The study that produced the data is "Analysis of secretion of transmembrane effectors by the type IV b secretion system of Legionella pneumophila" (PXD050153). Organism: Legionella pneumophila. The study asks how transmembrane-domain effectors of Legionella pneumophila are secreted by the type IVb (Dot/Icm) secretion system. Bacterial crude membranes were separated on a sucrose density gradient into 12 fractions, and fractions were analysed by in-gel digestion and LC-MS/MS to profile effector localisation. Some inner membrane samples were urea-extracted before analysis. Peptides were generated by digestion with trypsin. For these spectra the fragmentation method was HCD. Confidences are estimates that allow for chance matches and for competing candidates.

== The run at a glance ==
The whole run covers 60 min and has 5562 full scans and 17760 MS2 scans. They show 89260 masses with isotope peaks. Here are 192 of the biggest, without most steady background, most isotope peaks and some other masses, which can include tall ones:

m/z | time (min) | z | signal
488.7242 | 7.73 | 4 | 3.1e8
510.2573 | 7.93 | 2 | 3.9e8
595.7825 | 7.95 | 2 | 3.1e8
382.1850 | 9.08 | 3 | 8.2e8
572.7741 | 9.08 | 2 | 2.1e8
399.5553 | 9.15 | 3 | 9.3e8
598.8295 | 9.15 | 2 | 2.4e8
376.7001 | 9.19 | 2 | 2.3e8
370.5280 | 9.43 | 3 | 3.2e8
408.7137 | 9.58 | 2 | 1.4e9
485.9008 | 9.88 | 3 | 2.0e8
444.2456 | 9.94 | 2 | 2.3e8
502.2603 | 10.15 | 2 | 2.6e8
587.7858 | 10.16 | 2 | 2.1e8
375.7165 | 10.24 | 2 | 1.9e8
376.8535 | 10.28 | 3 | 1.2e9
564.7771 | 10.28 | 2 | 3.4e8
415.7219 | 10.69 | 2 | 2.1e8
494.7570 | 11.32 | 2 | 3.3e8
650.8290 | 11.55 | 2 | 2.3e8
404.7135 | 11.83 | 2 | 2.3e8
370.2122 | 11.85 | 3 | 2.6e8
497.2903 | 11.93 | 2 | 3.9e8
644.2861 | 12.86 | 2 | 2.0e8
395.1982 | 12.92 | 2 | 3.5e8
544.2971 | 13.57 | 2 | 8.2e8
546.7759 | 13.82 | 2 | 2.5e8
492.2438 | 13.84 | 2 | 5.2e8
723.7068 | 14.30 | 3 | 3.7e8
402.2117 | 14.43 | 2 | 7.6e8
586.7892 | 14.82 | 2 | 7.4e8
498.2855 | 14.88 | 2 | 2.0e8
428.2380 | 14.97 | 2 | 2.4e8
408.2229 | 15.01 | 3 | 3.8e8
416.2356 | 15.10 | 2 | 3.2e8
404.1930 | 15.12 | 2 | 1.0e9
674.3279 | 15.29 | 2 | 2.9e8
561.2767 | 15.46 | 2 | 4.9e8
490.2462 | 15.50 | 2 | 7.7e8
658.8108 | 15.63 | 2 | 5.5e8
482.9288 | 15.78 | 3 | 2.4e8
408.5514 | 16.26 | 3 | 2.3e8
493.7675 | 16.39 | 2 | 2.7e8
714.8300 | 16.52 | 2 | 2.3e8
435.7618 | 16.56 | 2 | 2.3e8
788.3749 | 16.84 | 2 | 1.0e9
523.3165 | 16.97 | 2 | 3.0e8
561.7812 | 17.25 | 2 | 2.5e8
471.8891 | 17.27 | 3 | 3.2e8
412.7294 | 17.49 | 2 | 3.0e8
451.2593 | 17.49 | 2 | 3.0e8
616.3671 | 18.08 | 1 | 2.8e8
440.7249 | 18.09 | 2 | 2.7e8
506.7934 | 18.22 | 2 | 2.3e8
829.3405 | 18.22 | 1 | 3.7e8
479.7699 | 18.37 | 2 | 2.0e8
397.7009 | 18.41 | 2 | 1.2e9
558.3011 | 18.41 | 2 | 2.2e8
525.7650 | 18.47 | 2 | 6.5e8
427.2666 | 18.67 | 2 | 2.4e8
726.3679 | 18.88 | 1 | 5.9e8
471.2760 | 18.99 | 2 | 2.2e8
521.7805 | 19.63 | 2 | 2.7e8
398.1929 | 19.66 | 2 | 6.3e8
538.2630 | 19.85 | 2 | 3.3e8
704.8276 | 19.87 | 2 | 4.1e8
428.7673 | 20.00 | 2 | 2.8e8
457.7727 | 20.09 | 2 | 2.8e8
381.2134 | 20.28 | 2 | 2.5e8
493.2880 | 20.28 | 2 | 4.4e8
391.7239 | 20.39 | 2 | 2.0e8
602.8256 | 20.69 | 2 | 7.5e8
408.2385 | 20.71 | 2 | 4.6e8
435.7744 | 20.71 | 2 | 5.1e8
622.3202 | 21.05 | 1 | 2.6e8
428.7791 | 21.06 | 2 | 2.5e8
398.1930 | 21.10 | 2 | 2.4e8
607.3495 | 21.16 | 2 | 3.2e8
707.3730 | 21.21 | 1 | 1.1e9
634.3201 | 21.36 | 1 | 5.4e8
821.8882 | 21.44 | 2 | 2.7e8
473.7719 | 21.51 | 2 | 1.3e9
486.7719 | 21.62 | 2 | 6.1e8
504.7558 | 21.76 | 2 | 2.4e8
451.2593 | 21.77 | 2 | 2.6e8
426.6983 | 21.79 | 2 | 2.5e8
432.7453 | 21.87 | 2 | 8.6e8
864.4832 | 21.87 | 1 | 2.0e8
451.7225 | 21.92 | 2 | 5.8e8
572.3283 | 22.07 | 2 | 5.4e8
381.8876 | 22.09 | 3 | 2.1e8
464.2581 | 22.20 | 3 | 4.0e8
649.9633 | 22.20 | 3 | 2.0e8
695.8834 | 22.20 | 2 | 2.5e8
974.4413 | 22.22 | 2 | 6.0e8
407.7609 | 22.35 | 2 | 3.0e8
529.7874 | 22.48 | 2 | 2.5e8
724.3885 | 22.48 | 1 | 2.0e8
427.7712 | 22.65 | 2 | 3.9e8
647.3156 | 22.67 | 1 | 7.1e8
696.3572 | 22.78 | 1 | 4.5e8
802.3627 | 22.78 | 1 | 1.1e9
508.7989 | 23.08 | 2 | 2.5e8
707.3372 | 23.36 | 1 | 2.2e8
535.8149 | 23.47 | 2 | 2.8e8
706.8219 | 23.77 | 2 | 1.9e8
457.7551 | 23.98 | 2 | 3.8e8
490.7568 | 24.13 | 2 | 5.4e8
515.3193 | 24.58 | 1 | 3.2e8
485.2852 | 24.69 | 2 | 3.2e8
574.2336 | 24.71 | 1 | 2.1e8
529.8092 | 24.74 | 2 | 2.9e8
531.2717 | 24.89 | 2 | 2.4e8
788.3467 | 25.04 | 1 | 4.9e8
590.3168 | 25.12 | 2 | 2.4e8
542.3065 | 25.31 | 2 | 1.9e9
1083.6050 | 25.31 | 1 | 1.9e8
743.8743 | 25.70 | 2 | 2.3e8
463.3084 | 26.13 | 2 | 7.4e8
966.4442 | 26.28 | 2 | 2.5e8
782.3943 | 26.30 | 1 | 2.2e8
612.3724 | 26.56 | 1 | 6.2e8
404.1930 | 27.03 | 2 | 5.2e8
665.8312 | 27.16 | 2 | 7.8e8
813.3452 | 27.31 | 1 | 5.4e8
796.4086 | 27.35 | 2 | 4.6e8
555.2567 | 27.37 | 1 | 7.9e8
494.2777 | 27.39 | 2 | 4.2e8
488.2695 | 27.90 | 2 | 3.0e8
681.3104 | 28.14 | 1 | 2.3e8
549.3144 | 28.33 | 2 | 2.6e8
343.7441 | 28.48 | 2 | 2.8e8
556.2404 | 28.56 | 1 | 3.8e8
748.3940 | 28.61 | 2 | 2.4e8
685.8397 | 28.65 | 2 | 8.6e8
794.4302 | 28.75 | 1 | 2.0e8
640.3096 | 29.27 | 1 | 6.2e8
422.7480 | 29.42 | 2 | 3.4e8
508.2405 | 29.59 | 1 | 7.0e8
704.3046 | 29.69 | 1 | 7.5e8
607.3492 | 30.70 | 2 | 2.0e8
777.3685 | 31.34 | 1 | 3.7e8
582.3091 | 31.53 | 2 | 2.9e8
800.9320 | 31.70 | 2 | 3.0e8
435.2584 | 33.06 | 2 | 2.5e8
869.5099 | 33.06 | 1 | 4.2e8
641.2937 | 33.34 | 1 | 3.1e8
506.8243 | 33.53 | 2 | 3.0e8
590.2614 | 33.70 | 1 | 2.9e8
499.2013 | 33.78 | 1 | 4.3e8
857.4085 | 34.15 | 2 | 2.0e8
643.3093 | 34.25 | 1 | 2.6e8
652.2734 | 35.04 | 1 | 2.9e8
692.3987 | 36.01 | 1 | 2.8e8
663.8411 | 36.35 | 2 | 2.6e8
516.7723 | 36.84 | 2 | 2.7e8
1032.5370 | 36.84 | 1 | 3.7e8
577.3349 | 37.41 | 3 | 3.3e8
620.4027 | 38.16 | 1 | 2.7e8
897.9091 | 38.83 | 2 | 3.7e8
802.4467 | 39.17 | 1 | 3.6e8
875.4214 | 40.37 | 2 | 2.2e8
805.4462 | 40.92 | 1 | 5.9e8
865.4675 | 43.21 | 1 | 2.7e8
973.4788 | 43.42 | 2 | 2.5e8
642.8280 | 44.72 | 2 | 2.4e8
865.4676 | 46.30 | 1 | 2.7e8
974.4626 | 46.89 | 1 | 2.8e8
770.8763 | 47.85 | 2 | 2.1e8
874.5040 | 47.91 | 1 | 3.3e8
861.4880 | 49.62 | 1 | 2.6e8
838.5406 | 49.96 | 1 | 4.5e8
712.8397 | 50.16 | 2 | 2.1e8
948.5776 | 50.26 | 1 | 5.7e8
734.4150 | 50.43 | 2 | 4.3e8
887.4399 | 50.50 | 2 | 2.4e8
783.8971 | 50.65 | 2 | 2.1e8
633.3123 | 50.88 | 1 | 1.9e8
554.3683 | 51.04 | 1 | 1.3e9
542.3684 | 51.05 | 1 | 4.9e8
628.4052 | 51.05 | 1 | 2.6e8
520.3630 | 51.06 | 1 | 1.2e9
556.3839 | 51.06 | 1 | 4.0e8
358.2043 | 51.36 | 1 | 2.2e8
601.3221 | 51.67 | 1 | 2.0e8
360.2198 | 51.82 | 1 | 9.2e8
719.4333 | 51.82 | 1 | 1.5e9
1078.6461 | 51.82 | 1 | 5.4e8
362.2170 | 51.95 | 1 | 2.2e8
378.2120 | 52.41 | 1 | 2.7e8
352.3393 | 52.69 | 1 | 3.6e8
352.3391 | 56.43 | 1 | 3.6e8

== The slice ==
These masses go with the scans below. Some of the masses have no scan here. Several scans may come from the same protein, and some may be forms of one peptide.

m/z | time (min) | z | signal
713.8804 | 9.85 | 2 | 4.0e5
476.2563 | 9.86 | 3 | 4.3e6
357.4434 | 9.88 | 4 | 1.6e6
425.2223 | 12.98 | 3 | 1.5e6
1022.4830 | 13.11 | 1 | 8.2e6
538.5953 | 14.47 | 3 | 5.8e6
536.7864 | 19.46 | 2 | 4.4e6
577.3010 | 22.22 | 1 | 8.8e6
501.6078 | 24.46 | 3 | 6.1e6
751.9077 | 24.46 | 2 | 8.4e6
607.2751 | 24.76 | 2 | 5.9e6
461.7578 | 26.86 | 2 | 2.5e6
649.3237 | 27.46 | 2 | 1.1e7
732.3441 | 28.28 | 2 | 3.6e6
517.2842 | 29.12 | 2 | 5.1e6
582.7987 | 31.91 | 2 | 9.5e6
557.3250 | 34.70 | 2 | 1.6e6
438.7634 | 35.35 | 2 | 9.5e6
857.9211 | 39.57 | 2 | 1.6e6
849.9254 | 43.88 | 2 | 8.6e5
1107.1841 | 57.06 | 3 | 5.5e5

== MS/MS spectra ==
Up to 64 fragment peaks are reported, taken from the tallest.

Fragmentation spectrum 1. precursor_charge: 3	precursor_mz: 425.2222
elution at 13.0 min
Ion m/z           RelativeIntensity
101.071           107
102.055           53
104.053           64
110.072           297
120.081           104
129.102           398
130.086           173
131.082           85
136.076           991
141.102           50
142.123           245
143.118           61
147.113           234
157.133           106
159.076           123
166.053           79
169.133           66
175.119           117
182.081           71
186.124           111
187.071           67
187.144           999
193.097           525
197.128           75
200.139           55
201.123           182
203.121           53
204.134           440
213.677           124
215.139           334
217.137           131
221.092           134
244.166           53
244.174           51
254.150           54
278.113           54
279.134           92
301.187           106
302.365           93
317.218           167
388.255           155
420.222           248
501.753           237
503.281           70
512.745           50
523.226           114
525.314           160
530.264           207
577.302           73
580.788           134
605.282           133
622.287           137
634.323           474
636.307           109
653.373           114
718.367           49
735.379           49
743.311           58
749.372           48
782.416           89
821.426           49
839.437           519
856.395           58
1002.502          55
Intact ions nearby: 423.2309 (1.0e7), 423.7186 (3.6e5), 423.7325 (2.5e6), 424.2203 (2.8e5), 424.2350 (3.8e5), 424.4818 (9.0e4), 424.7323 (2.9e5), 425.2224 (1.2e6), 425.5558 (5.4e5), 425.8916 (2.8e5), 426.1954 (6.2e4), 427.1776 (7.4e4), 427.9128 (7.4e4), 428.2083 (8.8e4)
Fragment assignments: imm Q = 101.071, imm E = 102.055, imm H = 110.072, y1-H2O = 129.102, y1-NH3 = 130.086, int TG-CO = 131.082, imm Y = 136.076, y1 = 147.113, int TG = 159.076, y2-H2O = 186.124, int GE = 187.071, a2 = 187.144, int GY-CO = 193.097, b2-H2O = 197.128, y2 = 204.134, b2 = 215.139, int GY = 221.092, a3 = 244.166, b3-H2O = 254.150, int GYG = 278.113, y3 = 317.218, y4 = 388.255, y8^2 = 420.222, y9^2 = 501.753, y5 = 525.314, y10^2 = 530.264, y11^2 = 580.788, y6 = 653.373, y7 = 782.416, y8-H2O = 821.426, y8 = 839.437, y9 = 1002.502
Suggested sequence: ITGYGEQHALGK (99%)

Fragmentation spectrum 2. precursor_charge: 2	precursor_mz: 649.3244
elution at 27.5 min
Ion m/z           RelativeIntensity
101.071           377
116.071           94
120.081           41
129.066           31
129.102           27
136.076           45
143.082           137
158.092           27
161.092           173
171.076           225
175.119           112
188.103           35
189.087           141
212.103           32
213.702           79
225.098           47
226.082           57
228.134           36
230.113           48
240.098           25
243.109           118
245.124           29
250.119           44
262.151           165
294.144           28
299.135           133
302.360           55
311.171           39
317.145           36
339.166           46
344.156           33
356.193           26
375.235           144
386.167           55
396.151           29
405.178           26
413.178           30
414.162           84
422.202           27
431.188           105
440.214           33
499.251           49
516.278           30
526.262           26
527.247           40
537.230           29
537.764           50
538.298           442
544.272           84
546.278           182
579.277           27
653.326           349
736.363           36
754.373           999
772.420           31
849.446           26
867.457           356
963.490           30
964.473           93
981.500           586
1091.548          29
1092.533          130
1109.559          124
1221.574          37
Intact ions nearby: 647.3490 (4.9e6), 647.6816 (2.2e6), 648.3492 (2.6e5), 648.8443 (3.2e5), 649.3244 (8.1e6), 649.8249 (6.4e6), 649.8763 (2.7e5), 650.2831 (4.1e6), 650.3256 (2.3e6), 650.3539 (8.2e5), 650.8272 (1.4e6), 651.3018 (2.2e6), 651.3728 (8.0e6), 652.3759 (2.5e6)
Fragment assignments: imm Q = 101.071, imm Y = 136.076, y1-NH3 = 158.092, a2 = 161.092, b2-H2O = 171.076, y1 = 175.119, b2 = 189.087, int TQ-H2O = 212.103, int NL = 228.134, int TQ = 230.113, int QN = 243.109, y2-NH3 = 245.124, y2 = 262.151, b3-H2O = 299.135, b3 = 317.145, int TQN = 344.156, int QNL = 356.193, y3 = 375.235, b4-H2O = 413.178, b4-NH3 = 414.162, b4 = 431.188, a5 = 516.278, b5-H2O = 526.262, b5-NH3 = 527.247, y4 = 538.298, b5 = 544.272, y9-H2O^2 = 546.278, y5 = 653.326, y6-H2O = 736.363, y6 = 754.373, y7-H2O = 849.446, y7 = 867.457, y8-H2O = 963.490, y8-NH3 = 964.473, y8 = 981.500, y9-H2O = 1091.548, y9-NH3 = 1092.533, y9 = 1109.559
Suggested sequence: STQNLTDYLSR (99%)

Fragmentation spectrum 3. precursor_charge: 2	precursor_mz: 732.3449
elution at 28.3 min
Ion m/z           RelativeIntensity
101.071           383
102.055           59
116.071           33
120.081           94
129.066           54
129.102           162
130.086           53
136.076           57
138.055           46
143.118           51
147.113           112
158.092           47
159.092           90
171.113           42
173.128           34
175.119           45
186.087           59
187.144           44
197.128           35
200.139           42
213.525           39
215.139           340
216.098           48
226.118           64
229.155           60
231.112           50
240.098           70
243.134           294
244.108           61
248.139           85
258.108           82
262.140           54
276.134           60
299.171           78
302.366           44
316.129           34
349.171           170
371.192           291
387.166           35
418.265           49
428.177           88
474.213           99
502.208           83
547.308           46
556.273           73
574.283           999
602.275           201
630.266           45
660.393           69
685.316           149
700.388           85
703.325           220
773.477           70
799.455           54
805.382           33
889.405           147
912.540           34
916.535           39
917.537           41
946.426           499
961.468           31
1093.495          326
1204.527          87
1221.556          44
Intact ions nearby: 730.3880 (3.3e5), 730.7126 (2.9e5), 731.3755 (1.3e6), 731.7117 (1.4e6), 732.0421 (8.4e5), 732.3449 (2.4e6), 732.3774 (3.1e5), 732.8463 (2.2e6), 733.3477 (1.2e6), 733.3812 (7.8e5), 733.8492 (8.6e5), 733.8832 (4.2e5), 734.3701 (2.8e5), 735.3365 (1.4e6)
Fragment assignments: imm Q = 101.071, imm E = 102.055, imm F = 120.081, y1-H2O = 129.102, y1-NH3 = 130.086, y1 = 147.113, imm W = 159.092, a2 = 215.139, int QS = 216.098, int PQ = 226.118, int EQ-H2O = 240.098, b2 = 243.134, int GW = 244.108, int QF-CO = 248.139, int EQ = 258.108, y2 = 262.140, int QF = 276.134, int WE = 316.129, y3 = 349.171, b3 = 371.192, int PQSD = 428.177, y5-H2O = 556.273, y5 = 574.283, y10-H2O^2 = 602.275, y6-H2O = 685.316, y6 = 703.325, y7 = 889.405, y8 = 946.426, y9 = 1093.495, y10-NH3 = 1204.527, y10 = 1221.556
Suggested sequence: LEQFGWEPQSDK (99%)

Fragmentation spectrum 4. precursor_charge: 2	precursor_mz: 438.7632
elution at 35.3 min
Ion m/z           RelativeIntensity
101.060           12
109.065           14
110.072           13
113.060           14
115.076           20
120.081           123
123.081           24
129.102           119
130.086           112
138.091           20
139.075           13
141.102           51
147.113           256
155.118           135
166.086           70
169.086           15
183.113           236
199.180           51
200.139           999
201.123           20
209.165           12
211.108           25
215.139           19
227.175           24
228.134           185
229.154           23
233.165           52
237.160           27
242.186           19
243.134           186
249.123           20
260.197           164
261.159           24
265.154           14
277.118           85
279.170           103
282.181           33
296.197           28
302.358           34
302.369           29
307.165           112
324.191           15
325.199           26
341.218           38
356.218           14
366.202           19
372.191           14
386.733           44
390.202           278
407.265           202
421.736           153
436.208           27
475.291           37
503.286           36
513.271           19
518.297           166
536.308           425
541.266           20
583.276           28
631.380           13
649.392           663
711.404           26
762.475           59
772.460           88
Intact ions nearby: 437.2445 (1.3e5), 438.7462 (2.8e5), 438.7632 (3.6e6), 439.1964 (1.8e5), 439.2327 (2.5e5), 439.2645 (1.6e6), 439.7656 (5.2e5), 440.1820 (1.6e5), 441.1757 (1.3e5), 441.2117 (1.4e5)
Fragment assignments: imm F = 120.081, y1-H2O = 129.102, y1-NH3 = 130.086, y1 = 147.113, int LI-CO = 199.180, a2 = 200.139, b2-NH3 = 211.108, int IE-CO = 215.139, int LI = 227.175, b2 = 228.134, int FI-CO = 233.165, y2-H2O = 242.186, int IE = 243.134, int EF-CO = 249.123, y2 = 260.197, int FI = 261.159, int EF = 277.118, b3-NH3 = 324.191, y5^2 = 325.199, b3 = 341.218, int LIE = 356.218, int IEF-H2O = 372.191, int IEF = 390.202, y3 = 407.265, int LIEF = 503.286, y4-H2O = 518.297, y4 = 536.308, y5-H2O = 631.380, y5 = 649.392, y6 = 762.475
Suggested sequence: NLIEFIK (45%); NILEFLK (45%); NIIEFLK (5%)
Leucine and isoleucine cannot be told apart here.

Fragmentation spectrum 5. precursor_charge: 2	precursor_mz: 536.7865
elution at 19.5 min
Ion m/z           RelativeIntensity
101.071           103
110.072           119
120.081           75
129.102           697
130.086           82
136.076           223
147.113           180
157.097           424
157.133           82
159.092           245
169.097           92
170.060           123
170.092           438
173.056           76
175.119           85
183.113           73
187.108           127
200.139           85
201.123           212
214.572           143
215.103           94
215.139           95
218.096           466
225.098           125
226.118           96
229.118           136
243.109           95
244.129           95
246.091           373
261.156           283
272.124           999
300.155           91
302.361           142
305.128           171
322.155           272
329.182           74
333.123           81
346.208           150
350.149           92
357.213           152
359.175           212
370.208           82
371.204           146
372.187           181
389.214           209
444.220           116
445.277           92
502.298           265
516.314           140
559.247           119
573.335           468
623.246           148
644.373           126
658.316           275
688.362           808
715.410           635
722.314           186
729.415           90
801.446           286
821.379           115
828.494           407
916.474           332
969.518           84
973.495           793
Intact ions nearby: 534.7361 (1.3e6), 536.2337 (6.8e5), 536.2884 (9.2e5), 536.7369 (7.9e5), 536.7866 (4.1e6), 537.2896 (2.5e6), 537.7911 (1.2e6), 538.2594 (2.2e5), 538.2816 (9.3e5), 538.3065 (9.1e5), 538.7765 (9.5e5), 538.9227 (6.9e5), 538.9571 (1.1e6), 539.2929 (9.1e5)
Fragment assignments: imm Q = 101.071, a2 = 129.102, y1-NH3 = 130.086, y1 = 147.113, b2 = 157.097, int GD = 173.056, int DL-CO = 201.123, int DL = 229.118, int QN = 243.109, a3 = 244.129, y2 = 261.156, b3 = 272.124, int LDA = 300.155, y3-H2O = 371.204, y3-NH3 = 372.187, y3 = 389.214, y4 = 502.298, y5 = 573.335, y6 = 688.362, y7 = 801.446, y8 = 916.474, y9 = 973.495
Suggested sequence: VGDLDALQNK (99%)

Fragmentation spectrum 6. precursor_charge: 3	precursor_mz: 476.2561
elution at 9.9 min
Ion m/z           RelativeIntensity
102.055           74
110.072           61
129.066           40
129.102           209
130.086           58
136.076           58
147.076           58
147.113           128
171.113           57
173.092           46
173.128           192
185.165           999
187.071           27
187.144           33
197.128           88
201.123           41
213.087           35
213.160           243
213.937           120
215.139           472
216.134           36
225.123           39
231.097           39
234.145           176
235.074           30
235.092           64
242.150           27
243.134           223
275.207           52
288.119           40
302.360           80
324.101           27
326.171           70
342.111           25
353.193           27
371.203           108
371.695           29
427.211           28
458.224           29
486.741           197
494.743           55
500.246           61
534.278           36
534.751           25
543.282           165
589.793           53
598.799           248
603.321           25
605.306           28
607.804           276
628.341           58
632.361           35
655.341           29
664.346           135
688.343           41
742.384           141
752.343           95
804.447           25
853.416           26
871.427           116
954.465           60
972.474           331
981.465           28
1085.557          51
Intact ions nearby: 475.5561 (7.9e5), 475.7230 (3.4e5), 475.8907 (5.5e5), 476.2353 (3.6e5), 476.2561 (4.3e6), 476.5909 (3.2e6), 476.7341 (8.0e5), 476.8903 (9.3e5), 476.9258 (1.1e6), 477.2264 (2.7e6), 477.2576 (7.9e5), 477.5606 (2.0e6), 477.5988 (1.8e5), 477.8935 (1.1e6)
Fragment assignments: imm E = 102.055, imm H = 110.072, y1-H2O = 129.102, y1-NH3 = 130.086, y1 = 147.113, a2 = 185.165, int IT-CO = 187.144, int IT-H2O = 197.128, int TE-H2O = 213.087, b2 = 213.160, int IT = 215.139, y2-H2O = 216.134, int IE-H2O = 225.123, int TE = 231.097, y2 = 234.145, int IE = 243.134, y3-H2O = 353.193, y3 = 371.203, y6^2 = 371.695, y7-H2O^2 = 427.211, int ITEN = 458.224, y8^2 = 486.741, y4 = 500.246, y9-H2O^2 = 534.278, y9^2 = 543.282, y10-H2O^2 = 598.799, y10^2 = 607.804, y5 = 628.341, y11-H2O^2 = 655.341, y11^2 = 664.346, y6 = 742.384, y7-H2O = 853.416, y7 = 871.427, y8-H2O = 954.465, y8 = 972.474, y9 = 1085.557
Suggested sequence: VIEITENKEHSK (99%)

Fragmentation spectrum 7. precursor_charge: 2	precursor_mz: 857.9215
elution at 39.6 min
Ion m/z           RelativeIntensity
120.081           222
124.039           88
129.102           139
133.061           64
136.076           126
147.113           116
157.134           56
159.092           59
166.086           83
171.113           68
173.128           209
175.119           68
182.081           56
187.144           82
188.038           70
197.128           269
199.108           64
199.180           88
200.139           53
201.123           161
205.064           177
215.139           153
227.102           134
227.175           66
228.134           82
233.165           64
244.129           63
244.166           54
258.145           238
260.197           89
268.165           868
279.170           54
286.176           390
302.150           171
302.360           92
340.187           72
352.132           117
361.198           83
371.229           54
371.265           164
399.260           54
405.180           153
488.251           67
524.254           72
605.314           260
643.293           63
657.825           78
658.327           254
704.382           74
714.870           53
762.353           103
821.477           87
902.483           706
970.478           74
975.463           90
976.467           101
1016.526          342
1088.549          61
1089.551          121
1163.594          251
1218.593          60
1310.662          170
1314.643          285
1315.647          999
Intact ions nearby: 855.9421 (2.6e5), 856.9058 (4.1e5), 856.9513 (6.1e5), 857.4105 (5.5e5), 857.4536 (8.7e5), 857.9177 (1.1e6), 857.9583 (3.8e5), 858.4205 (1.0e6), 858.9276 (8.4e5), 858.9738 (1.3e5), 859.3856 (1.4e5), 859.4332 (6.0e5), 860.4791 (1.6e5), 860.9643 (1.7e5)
Fragment assignments: imm F = 120.081, y1-H2O = 129.102, y1 = 147.113, a2 = 173.128, b2 = 201.123, b3 = 258.145, y2 = 260.197, int GM[+15.9949]F = 352.132, y3-H2O = 371.229, b4 = 405.180, b5-CH4SO = 488.251, y5 = 605.314, int PTVSEE = 643.293, y6 = 704.382, y8 = 902.483, y9 = 1016.526, y10 = 1163.594, y11 = 1310.662
Suggested sequence: SLGM[+15.9949]FFNPTVSEEIK (90%); SLGM[+15.9949]FFNPTVSEELK (10%)
Leucine and isoleucine cannot be told apart here.
Likely co-fragmented peptide: ITALPELNVNSAEWR [z=2] - y1 = 175.119, b2 = 215.139, b3 = 286.176, y2 = 361.198, b4 = 399.260, y6 = 762.353, y8 = 975.463, y9 = 1088.549, y11 = 1314.643

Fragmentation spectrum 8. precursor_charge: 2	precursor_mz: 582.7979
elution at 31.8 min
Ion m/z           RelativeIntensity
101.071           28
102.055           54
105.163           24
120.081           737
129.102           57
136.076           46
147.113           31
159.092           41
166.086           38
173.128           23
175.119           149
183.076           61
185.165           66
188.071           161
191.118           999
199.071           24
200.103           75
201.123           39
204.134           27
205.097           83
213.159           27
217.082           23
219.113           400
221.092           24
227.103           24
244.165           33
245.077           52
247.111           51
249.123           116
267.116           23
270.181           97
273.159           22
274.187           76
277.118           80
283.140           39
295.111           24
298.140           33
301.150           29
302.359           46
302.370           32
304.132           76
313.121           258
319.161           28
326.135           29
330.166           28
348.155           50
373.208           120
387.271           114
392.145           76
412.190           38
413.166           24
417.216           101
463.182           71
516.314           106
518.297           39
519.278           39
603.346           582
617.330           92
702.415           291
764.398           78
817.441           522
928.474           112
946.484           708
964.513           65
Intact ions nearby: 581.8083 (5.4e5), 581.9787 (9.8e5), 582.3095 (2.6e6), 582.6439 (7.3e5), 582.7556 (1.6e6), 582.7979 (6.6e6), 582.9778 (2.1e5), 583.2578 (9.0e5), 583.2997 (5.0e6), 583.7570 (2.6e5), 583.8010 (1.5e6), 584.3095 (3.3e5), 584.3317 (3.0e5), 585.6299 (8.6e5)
Fragment assignments: imm E = 102.055, imm F = 120.081, y1 = 175.119, int LV-CO = 185.165, a2 = 191.118, int SE-H2O = 199.071, int LV = 213.159, int SE = 217.082, b2 = 219.113, int ED = 245.077, int FE-CO = 249.123, y2 = 274.187, int FE = 277.118, int SEL = 330.166, b3 = 348.155, y3 = 387.271, int FED = 392.145, b4 = 463.182, y4 = 516.314, y5 = 603.346, y6 = 702.415, y7 = 817.441, y8-H2O = 928.474, y8 = 946.484
Suggested sequence: AFEDVSELVR (99%)

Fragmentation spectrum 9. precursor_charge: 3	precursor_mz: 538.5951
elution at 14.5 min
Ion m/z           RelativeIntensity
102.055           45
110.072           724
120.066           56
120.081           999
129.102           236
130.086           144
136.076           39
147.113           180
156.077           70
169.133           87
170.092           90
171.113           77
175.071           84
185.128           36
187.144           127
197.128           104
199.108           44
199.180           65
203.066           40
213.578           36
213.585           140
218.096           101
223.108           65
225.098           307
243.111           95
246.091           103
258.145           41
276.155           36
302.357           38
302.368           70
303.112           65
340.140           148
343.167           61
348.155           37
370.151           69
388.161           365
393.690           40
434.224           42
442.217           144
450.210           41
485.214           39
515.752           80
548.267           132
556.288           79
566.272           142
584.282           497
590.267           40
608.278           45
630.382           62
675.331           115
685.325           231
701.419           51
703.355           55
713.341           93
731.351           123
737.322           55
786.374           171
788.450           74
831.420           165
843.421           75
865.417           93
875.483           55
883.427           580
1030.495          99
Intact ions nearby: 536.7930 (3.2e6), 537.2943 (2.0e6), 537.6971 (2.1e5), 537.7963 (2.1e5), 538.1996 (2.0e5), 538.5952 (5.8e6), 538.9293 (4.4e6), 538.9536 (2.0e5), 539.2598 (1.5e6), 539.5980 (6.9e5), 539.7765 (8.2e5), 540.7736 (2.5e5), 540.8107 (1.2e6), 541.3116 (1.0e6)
Fragment assignments: imm E = 102.055, imm H = 110.072, imm F = 120.081, y1-H2O = 129.102, y1-NH3 = 130.086, imm Y = 136.076, y1 = 147.113, int PV-CO = 169.133, int PT-CO = 171.113, int PV = 197.128, int PT = 199.108, b2 = 225.098, b4^2 = 243.111, y2-H2O = 258.145, y2 = 276.155, y6^2 = 343.167, int SYP = 348.155, b3-H2O = 370.151, b3 = 388.161, y7^2 = 393.690, y4 = 434.224, y8^2 = 442.217, int PTHN = 450.210, b4 = 485.214, y9^2 = 515.752, y5 = 548.267, a5 = 556.288, b5-H2O = 566.272, b5 = 584.282, int PTHNSA = 608.278, y6 = 685.325, a6 = 703.355, b6-H2O = 713.341, b6 = 731.351, y7 = 786.374, y8-H2O = 865.417, y8 = 883.427, y9 = 1030.495
Suggested sequence: HSYPVFPTHNSAEK (99%)

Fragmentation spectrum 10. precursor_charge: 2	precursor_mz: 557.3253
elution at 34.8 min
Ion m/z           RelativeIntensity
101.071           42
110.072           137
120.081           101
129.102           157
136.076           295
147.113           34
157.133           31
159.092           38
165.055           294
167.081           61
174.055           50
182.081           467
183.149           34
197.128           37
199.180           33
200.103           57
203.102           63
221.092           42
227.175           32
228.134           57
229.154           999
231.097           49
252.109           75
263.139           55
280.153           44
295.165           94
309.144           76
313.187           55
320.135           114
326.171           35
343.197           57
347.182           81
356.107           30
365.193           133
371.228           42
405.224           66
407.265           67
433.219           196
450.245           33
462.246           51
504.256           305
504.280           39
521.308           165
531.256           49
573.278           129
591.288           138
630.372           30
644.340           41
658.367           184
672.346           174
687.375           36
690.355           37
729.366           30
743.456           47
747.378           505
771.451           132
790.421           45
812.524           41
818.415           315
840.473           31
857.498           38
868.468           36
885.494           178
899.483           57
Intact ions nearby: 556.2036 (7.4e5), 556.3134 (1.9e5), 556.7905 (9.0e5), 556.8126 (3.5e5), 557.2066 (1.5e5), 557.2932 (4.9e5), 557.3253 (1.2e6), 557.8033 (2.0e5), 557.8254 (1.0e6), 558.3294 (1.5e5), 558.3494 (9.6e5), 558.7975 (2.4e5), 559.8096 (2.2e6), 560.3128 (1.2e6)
Fragment assignments: imm H = 110.072, y2 = 229.154, b2 = 252.109, b5^2 = 280.153, y3-NH3 = 326.171, y3 = 343.197, b3-H2O = 347.182, b3 = 365.193, int LPPV = 407.265, b4 = 462.246, int PPVLN = 521.308, a6 = 630.372, b6 = 658.367, a7 = 743.456, b7 = 771.451, a8 = 857.498, b8-NH3 = 868.468, b8 = 885.494
Suggested sequence: HNLPPVLNPL (99%)

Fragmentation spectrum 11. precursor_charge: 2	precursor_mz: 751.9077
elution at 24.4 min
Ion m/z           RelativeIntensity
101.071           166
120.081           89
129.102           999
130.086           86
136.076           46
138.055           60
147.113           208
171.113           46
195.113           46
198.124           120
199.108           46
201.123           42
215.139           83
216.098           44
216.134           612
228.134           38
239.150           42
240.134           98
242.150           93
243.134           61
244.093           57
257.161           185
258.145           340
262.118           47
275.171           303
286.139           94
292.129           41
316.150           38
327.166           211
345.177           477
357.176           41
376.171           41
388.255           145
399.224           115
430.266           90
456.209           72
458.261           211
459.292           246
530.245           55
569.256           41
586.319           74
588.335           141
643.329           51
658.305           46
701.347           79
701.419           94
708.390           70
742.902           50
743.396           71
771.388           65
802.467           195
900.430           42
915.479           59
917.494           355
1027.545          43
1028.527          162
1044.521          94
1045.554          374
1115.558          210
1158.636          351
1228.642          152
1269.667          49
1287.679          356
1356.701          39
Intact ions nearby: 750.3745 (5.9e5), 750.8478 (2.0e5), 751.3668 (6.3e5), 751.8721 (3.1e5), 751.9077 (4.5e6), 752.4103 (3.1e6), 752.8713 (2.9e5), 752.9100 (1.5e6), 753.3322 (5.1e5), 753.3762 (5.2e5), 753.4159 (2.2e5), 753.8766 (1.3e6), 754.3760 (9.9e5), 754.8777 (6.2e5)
Fragment assignments: imm Q = 101.071, y1-H2O = 129.102, y1-NH3 = 130.086, y1 = 147.113, b2-H2O = 198.124, b2-NH3 = 199.108, int TL = 215.139, int QD-CO = 216.098, b2 = 216.134, int IQ = 242.150, int EI = 243.134, int QD = 244.093, y2-H2O = 257.161, y2-NH3 = 258.145, y2 = 275.171, b3-H2O = 327.166, b3 = 345.177, int IQD = 357.176, y3 = 388.255, a4 = 430.266, b4 = 458.261, y4 = 459.292, b5 = 586.319, y5 = 588.335, b6 = 701.347, y6 = 701.419, y12^2 = 708.390, parent-H2O^2 = 742.902, parent-NH3^2 = 743.396, y7 = 802.467, b8 = 915.479, y8 = 917.494, y9-H2O = 1027.545, y9-NH3 = 1028.527, b9 = 1044.521, y9 = 1045.554, b10 = 1115.558, y10 = 1158.636, b11 = 1228.642, y11-H2O = 1269.667, y11 = 1287.679, b12 = 1356.701
Suggested sequence: SKEIQDTLEAIQK (99%)

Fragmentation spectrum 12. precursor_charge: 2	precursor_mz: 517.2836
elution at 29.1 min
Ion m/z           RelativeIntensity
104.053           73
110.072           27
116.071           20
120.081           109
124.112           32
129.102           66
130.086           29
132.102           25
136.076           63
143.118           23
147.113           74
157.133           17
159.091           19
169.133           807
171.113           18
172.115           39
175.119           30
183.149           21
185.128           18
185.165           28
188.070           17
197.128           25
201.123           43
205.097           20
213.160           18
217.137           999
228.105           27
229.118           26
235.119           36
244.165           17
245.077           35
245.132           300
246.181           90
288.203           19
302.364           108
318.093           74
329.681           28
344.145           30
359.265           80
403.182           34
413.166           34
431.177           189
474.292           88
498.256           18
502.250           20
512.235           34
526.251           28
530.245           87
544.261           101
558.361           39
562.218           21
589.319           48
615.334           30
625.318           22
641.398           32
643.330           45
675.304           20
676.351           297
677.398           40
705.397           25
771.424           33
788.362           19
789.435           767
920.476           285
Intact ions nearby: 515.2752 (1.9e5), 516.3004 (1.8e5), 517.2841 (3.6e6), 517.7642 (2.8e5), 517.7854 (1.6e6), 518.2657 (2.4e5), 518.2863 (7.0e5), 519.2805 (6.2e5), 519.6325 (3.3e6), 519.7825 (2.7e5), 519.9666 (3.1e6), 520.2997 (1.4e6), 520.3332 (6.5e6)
Fragment assignments: imm M = 104.053, y1-H2O = 129.102, y1-NH3 = 130.086, y1 = 147.113, int LV-CO = 185.165, int LS = 201.123, int LV = 213.160, a2 = 217.137, int DL = 229.118, b2 = 245.132, y2 = 246.181, int SDD = 318.093, int DDL = 344.145, y3 = 359.265, int LSDD = 431.177, y4 = 474.292, y5 = 589.319, b6 = 675.304, y6 = 676.351, y7-H2O = 771.424, y7 = 789.435, y8 = 920.476
Suggested sequence: IMLSDDLVK (99%)

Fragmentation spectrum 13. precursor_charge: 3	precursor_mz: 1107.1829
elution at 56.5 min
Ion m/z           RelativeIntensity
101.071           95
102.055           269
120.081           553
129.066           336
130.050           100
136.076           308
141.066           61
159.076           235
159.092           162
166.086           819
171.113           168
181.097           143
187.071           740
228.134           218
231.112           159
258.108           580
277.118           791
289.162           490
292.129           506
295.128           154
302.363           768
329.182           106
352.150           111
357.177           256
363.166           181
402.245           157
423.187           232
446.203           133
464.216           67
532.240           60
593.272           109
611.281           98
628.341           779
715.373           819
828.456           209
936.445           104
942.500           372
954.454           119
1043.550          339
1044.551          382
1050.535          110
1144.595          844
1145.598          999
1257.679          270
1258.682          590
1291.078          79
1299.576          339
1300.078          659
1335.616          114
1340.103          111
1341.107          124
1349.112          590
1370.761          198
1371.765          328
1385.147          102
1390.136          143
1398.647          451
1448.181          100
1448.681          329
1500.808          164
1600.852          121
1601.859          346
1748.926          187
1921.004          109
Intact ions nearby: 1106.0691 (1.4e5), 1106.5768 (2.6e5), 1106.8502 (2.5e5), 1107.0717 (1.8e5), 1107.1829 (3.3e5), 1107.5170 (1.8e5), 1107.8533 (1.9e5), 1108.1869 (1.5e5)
Fragment assignments: none made
Suggested sequence: none found
Seems to contain ions of: YQATFTELITTNISPEIGGR [z=2] - y3 = 289.162, b2 = 292.129, b3 = 363.166, y4 = 402.245, b4 = 464.216, b5 = 611.281, y6 = 628.341, y7 = 715.373, y8 = 828.456, y9 = 942.500, b8 = 954.454, y10 = 1043.550, y11 = 1144.595, y12 = 1257.679, y13 = 1370.761, y15 = 1600.852

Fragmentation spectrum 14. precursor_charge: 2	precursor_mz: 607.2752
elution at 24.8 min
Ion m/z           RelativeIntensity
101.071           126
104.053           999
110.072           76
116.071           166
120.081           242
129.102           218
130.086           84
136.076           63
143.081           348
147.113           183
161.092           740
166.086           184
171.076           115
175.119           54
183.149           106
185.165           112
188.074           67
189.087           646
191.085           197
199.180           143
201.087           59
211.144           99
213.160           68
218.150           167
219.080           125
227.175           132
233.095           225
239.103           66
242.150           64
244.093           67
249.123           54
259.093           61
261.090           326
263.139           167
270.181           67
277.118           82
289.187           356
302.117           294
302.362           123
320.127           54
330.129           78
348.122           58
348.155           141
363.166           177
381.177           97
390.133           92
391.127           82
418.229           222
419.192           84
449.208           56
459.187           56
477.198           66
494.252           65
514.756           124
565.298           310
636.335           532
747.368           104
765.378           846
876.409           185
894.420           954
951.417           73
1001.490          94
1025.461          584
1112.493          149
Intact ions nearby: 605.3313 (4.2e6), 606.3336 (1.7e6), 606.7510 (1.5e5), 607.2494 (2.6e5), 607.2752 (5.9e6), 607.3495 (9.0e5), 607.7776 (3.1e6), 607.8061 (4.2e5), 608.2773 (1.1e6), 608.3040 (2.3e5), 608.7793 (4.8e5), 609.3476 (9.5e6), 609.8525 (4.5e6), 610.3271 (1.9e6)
Fragment assignments: imm M = 104.053, imm F = 120.081, y1-H2O = 129.102, y1-NH3 = 130.086, int AA = 143.081, y1 = 147.113, a2 = 161.092, b2-H2O = 171.076, b2 = 189.087, int SM-CO = 191.085, int EA = 201.087, y2 = 218.150, int SM = 219.080, int ME-CO = 233.095, int FE-CO = 249.123, int EE = 259.093, int ME = 261.090, int FE = 277.118, y3 = 289.187, b3-H2O = 302.117, b3 = 320.127, int EEA = 330.129, int SME = 348.122, int EAF = 348.155, int MEE = 390.133, y4 = 418.229, int AFEA = 419.192, int EEAF = 477.198, y5 = 565.298, y6 = 636.335, y7-H2O = 747.368, y7 = 765.378, y8-H2O = 876.409, y8 = 894.420, y9 = 1025.461, y10 = 1112.493
Suggested sequence: TSMEEAFEAAK (99%)

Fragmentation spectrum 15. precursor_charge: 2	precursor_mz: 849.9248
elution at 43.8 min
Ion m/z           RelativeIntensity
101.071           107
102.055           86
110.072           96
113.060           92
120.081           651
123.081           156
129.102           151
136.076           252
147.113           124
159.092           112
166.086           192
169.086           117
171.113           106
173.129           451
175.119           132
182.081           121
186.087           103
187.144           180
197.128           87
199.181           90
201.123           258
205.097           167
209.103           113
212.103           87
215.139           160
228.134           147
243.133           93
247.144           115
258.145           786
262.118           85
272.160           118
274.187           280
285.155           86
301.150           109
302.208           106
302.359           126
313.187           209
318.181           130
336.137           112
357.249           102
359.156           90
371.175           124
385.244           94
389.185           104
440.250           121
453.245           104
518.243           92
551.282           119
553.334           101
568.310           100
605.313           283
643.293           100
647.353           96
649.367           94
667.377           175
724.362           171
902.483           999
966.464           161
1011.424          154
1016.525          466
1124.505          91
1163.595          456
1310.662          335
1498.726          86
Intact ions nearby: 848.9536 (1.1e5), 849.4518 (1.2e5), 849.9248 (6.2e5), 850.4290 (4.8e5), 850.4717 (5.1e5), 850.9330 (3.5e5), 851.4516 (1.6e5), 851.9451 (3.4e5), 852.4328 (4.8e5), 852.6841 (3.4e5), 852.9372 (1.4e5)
Compared with scan 7, the neutral mass is about 15.99 Da lighter. Recurring here: that scan's b2, b3, y1, y5, y8, y9, y10 and y11. Moved by the same mass: scan 7's b4 to 389.185.
Fragment assignments: imm E = 102.055, imm F = 120.081, y1-H2O = 129.102, y1 = 147.113, int LG = 171.113, a2 = 173.129, b2 = 201.123, int NP = 212.103, int EI-CO = 215.139, int EI = 243.133, b3 = 258.145, int FN = 262.118, int GMF = 336.137, b4-H2O = 371.175, b4 = 389.185, b5-H2O = 518.243, y5 = 605.313, int PTVSEE = 643.293, y8 = 902.483, y9 = 1016.525, y10 = 1163.595, y11 = 1310.662, y13 = 1498.726
Suggested sequence: SLGMFFNPTVSEEIK (90%); SLGMFFNPTVSEELK (10%)
Leucine and isoleucine cannot be told apart here.

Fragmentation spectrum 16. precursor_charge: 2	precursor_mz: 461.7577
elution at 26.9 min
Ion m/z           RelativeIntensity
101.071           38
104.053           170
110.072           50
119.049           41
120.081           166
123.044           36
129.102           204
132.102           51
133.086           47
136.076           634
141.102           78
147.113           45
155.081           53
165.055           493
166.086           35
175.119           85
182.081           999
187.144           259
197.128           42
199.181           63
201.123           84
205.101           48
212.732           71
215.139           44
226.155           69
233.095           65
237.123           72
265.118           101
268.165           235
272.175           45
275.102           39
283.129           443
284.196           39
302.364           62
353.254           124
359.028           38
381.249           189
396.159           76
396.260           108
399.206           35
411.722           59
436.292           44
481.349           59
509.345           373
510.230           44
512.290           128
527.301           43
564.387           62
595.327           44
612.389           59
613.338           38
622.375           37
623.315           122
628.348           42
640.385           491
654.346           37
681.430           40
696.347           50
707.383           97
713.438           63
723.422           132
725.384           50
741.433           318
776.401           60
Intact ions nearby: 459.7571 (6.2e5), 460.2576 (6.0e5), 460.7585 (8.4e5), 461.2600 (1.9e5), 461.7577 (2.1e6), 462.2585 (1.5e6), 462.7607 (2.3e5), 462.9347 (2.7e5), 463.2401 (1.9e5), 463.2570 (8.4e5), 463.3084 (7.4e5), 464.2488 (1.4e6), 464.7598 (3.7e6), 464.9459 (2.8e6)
Fragment assignments: imm M = 104.053, imm Y = 136.076, int PG = 155.081, y1 = 182.081, int MT-CO = 205.101, b2 = 226.155, int MT = 233.095, y2-H2O = 265.118, int PGL = 268.165, y2 = 283.129, int GLI = 284.196, int PGLI = 381.249, y3-H2O = 396.159, b4 = 396.260, a5 = 481.349, b5 = 509.345, int PGLIM = 512.290, a6 = 612.389, int PGLIMT = 613.338, b6-H2O = 622.375, b6 = 640.385, a7 = 713.438, b7-H2O = 723.422, b7 = 741.433, y7-H2O = 776.401
Suggested sequence: KPGLIMTY (99%)

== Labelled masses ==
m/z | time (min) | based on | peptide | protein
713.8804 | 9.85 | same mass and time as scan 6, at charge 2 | VIEITENKEHSK | MCE family protein (A0A2S6FC29)
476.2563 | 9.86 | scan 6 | VIEITENKEHSK | MCE family protein (A0A2S6FC29)
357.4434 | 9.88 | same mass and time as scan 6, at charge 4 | VIEITENKEHSK | MCE family protein (A0A2S6FC29)
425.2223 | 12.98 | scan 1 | ITGYGEQHALGK | cyclic-guanylate-specific phosphodiesterase (A0AAP3HDN9)
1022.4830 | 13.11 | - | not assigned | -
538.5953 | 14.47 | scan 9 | HSYPVFPTHNSAEK | MCE family protein (A0A2S6FC29)
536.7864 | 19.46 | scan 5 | VGDLDALQNK | LssY-like C-terminal domain-containing protein (A0AAN5PFB9)
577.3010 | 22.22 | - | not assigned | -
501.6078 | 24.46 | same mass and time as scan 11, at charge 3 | SKEIQDTLEAIQK | MCE family protein (A0A2S6FC29)
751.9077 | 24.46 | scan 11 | SKEIQDTLEAIQK | MCE family protein (A0A2S6FC29)
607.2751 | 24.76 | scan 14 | TSMEEAFEAAK | MCE family protein (A0A2S6FC29)
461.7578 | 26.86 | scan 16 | KPGLIMTY | LssY-like C-terminal domain-containing protein (A0AAN5PFB9)
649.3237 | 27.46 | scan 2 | STQNLTDYLSR | MCE family protein (A0A2S6FC29)
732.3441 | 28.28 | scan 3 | LEQFGWEPQSDK | LssY-like C-terminal domain-containing protein (A0AAN5PFB9)
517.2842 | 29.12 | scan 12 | IMLSDDLVK | LssY-like C-terminal domain-containing protein (A0AAN5PFB9)
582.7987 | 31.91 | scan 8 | AFEDVSELVR | MCE family protein (A0A2S6FC29)
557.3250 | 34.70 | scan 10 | HNLPPVLNPL | LssY-like C-terminal domain-containing protein (A0AAN5PFB9)
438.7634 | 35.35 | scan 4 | NLIEFIK (I or L uncertain) | cyclic-guanylate-specific phosphodiesterase (A0AAP3HDN9)
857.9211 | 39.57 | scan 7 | SLGM[+15.9949]FFNPTVSEEIK | gst
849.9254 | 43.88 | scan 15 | SLGMFFNPTVSEEIK | gst
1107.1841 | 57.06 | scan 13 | not assigned | -

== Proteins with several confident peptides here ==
- Scans 1 and 4: 2 peptides of cyclic-guanylate-specific phosphodiesterase (O6C86_04120, A0AAP3HDN9). These scans cover residues 247-258 and 757-763 of its 771 residues.
- Scans 2, 6, 8, 9, 11 and 14: 6 peptides of MCE family protein (JBJ86_07125, A0A2S6FC29). These scans cover residues 82-93, 156-169, 171-181, 183-205 and 241-251 of its 261 residues.
- Scans 3, 5, 10, 12 and 16: 5 peptides of LssY-like C-terminal domain-containing protein (JBJ86_03305, A0AAN5PFB9). These scans cover residues 526-547, 577-584, 630-639 and 654-662 of its 678 residues.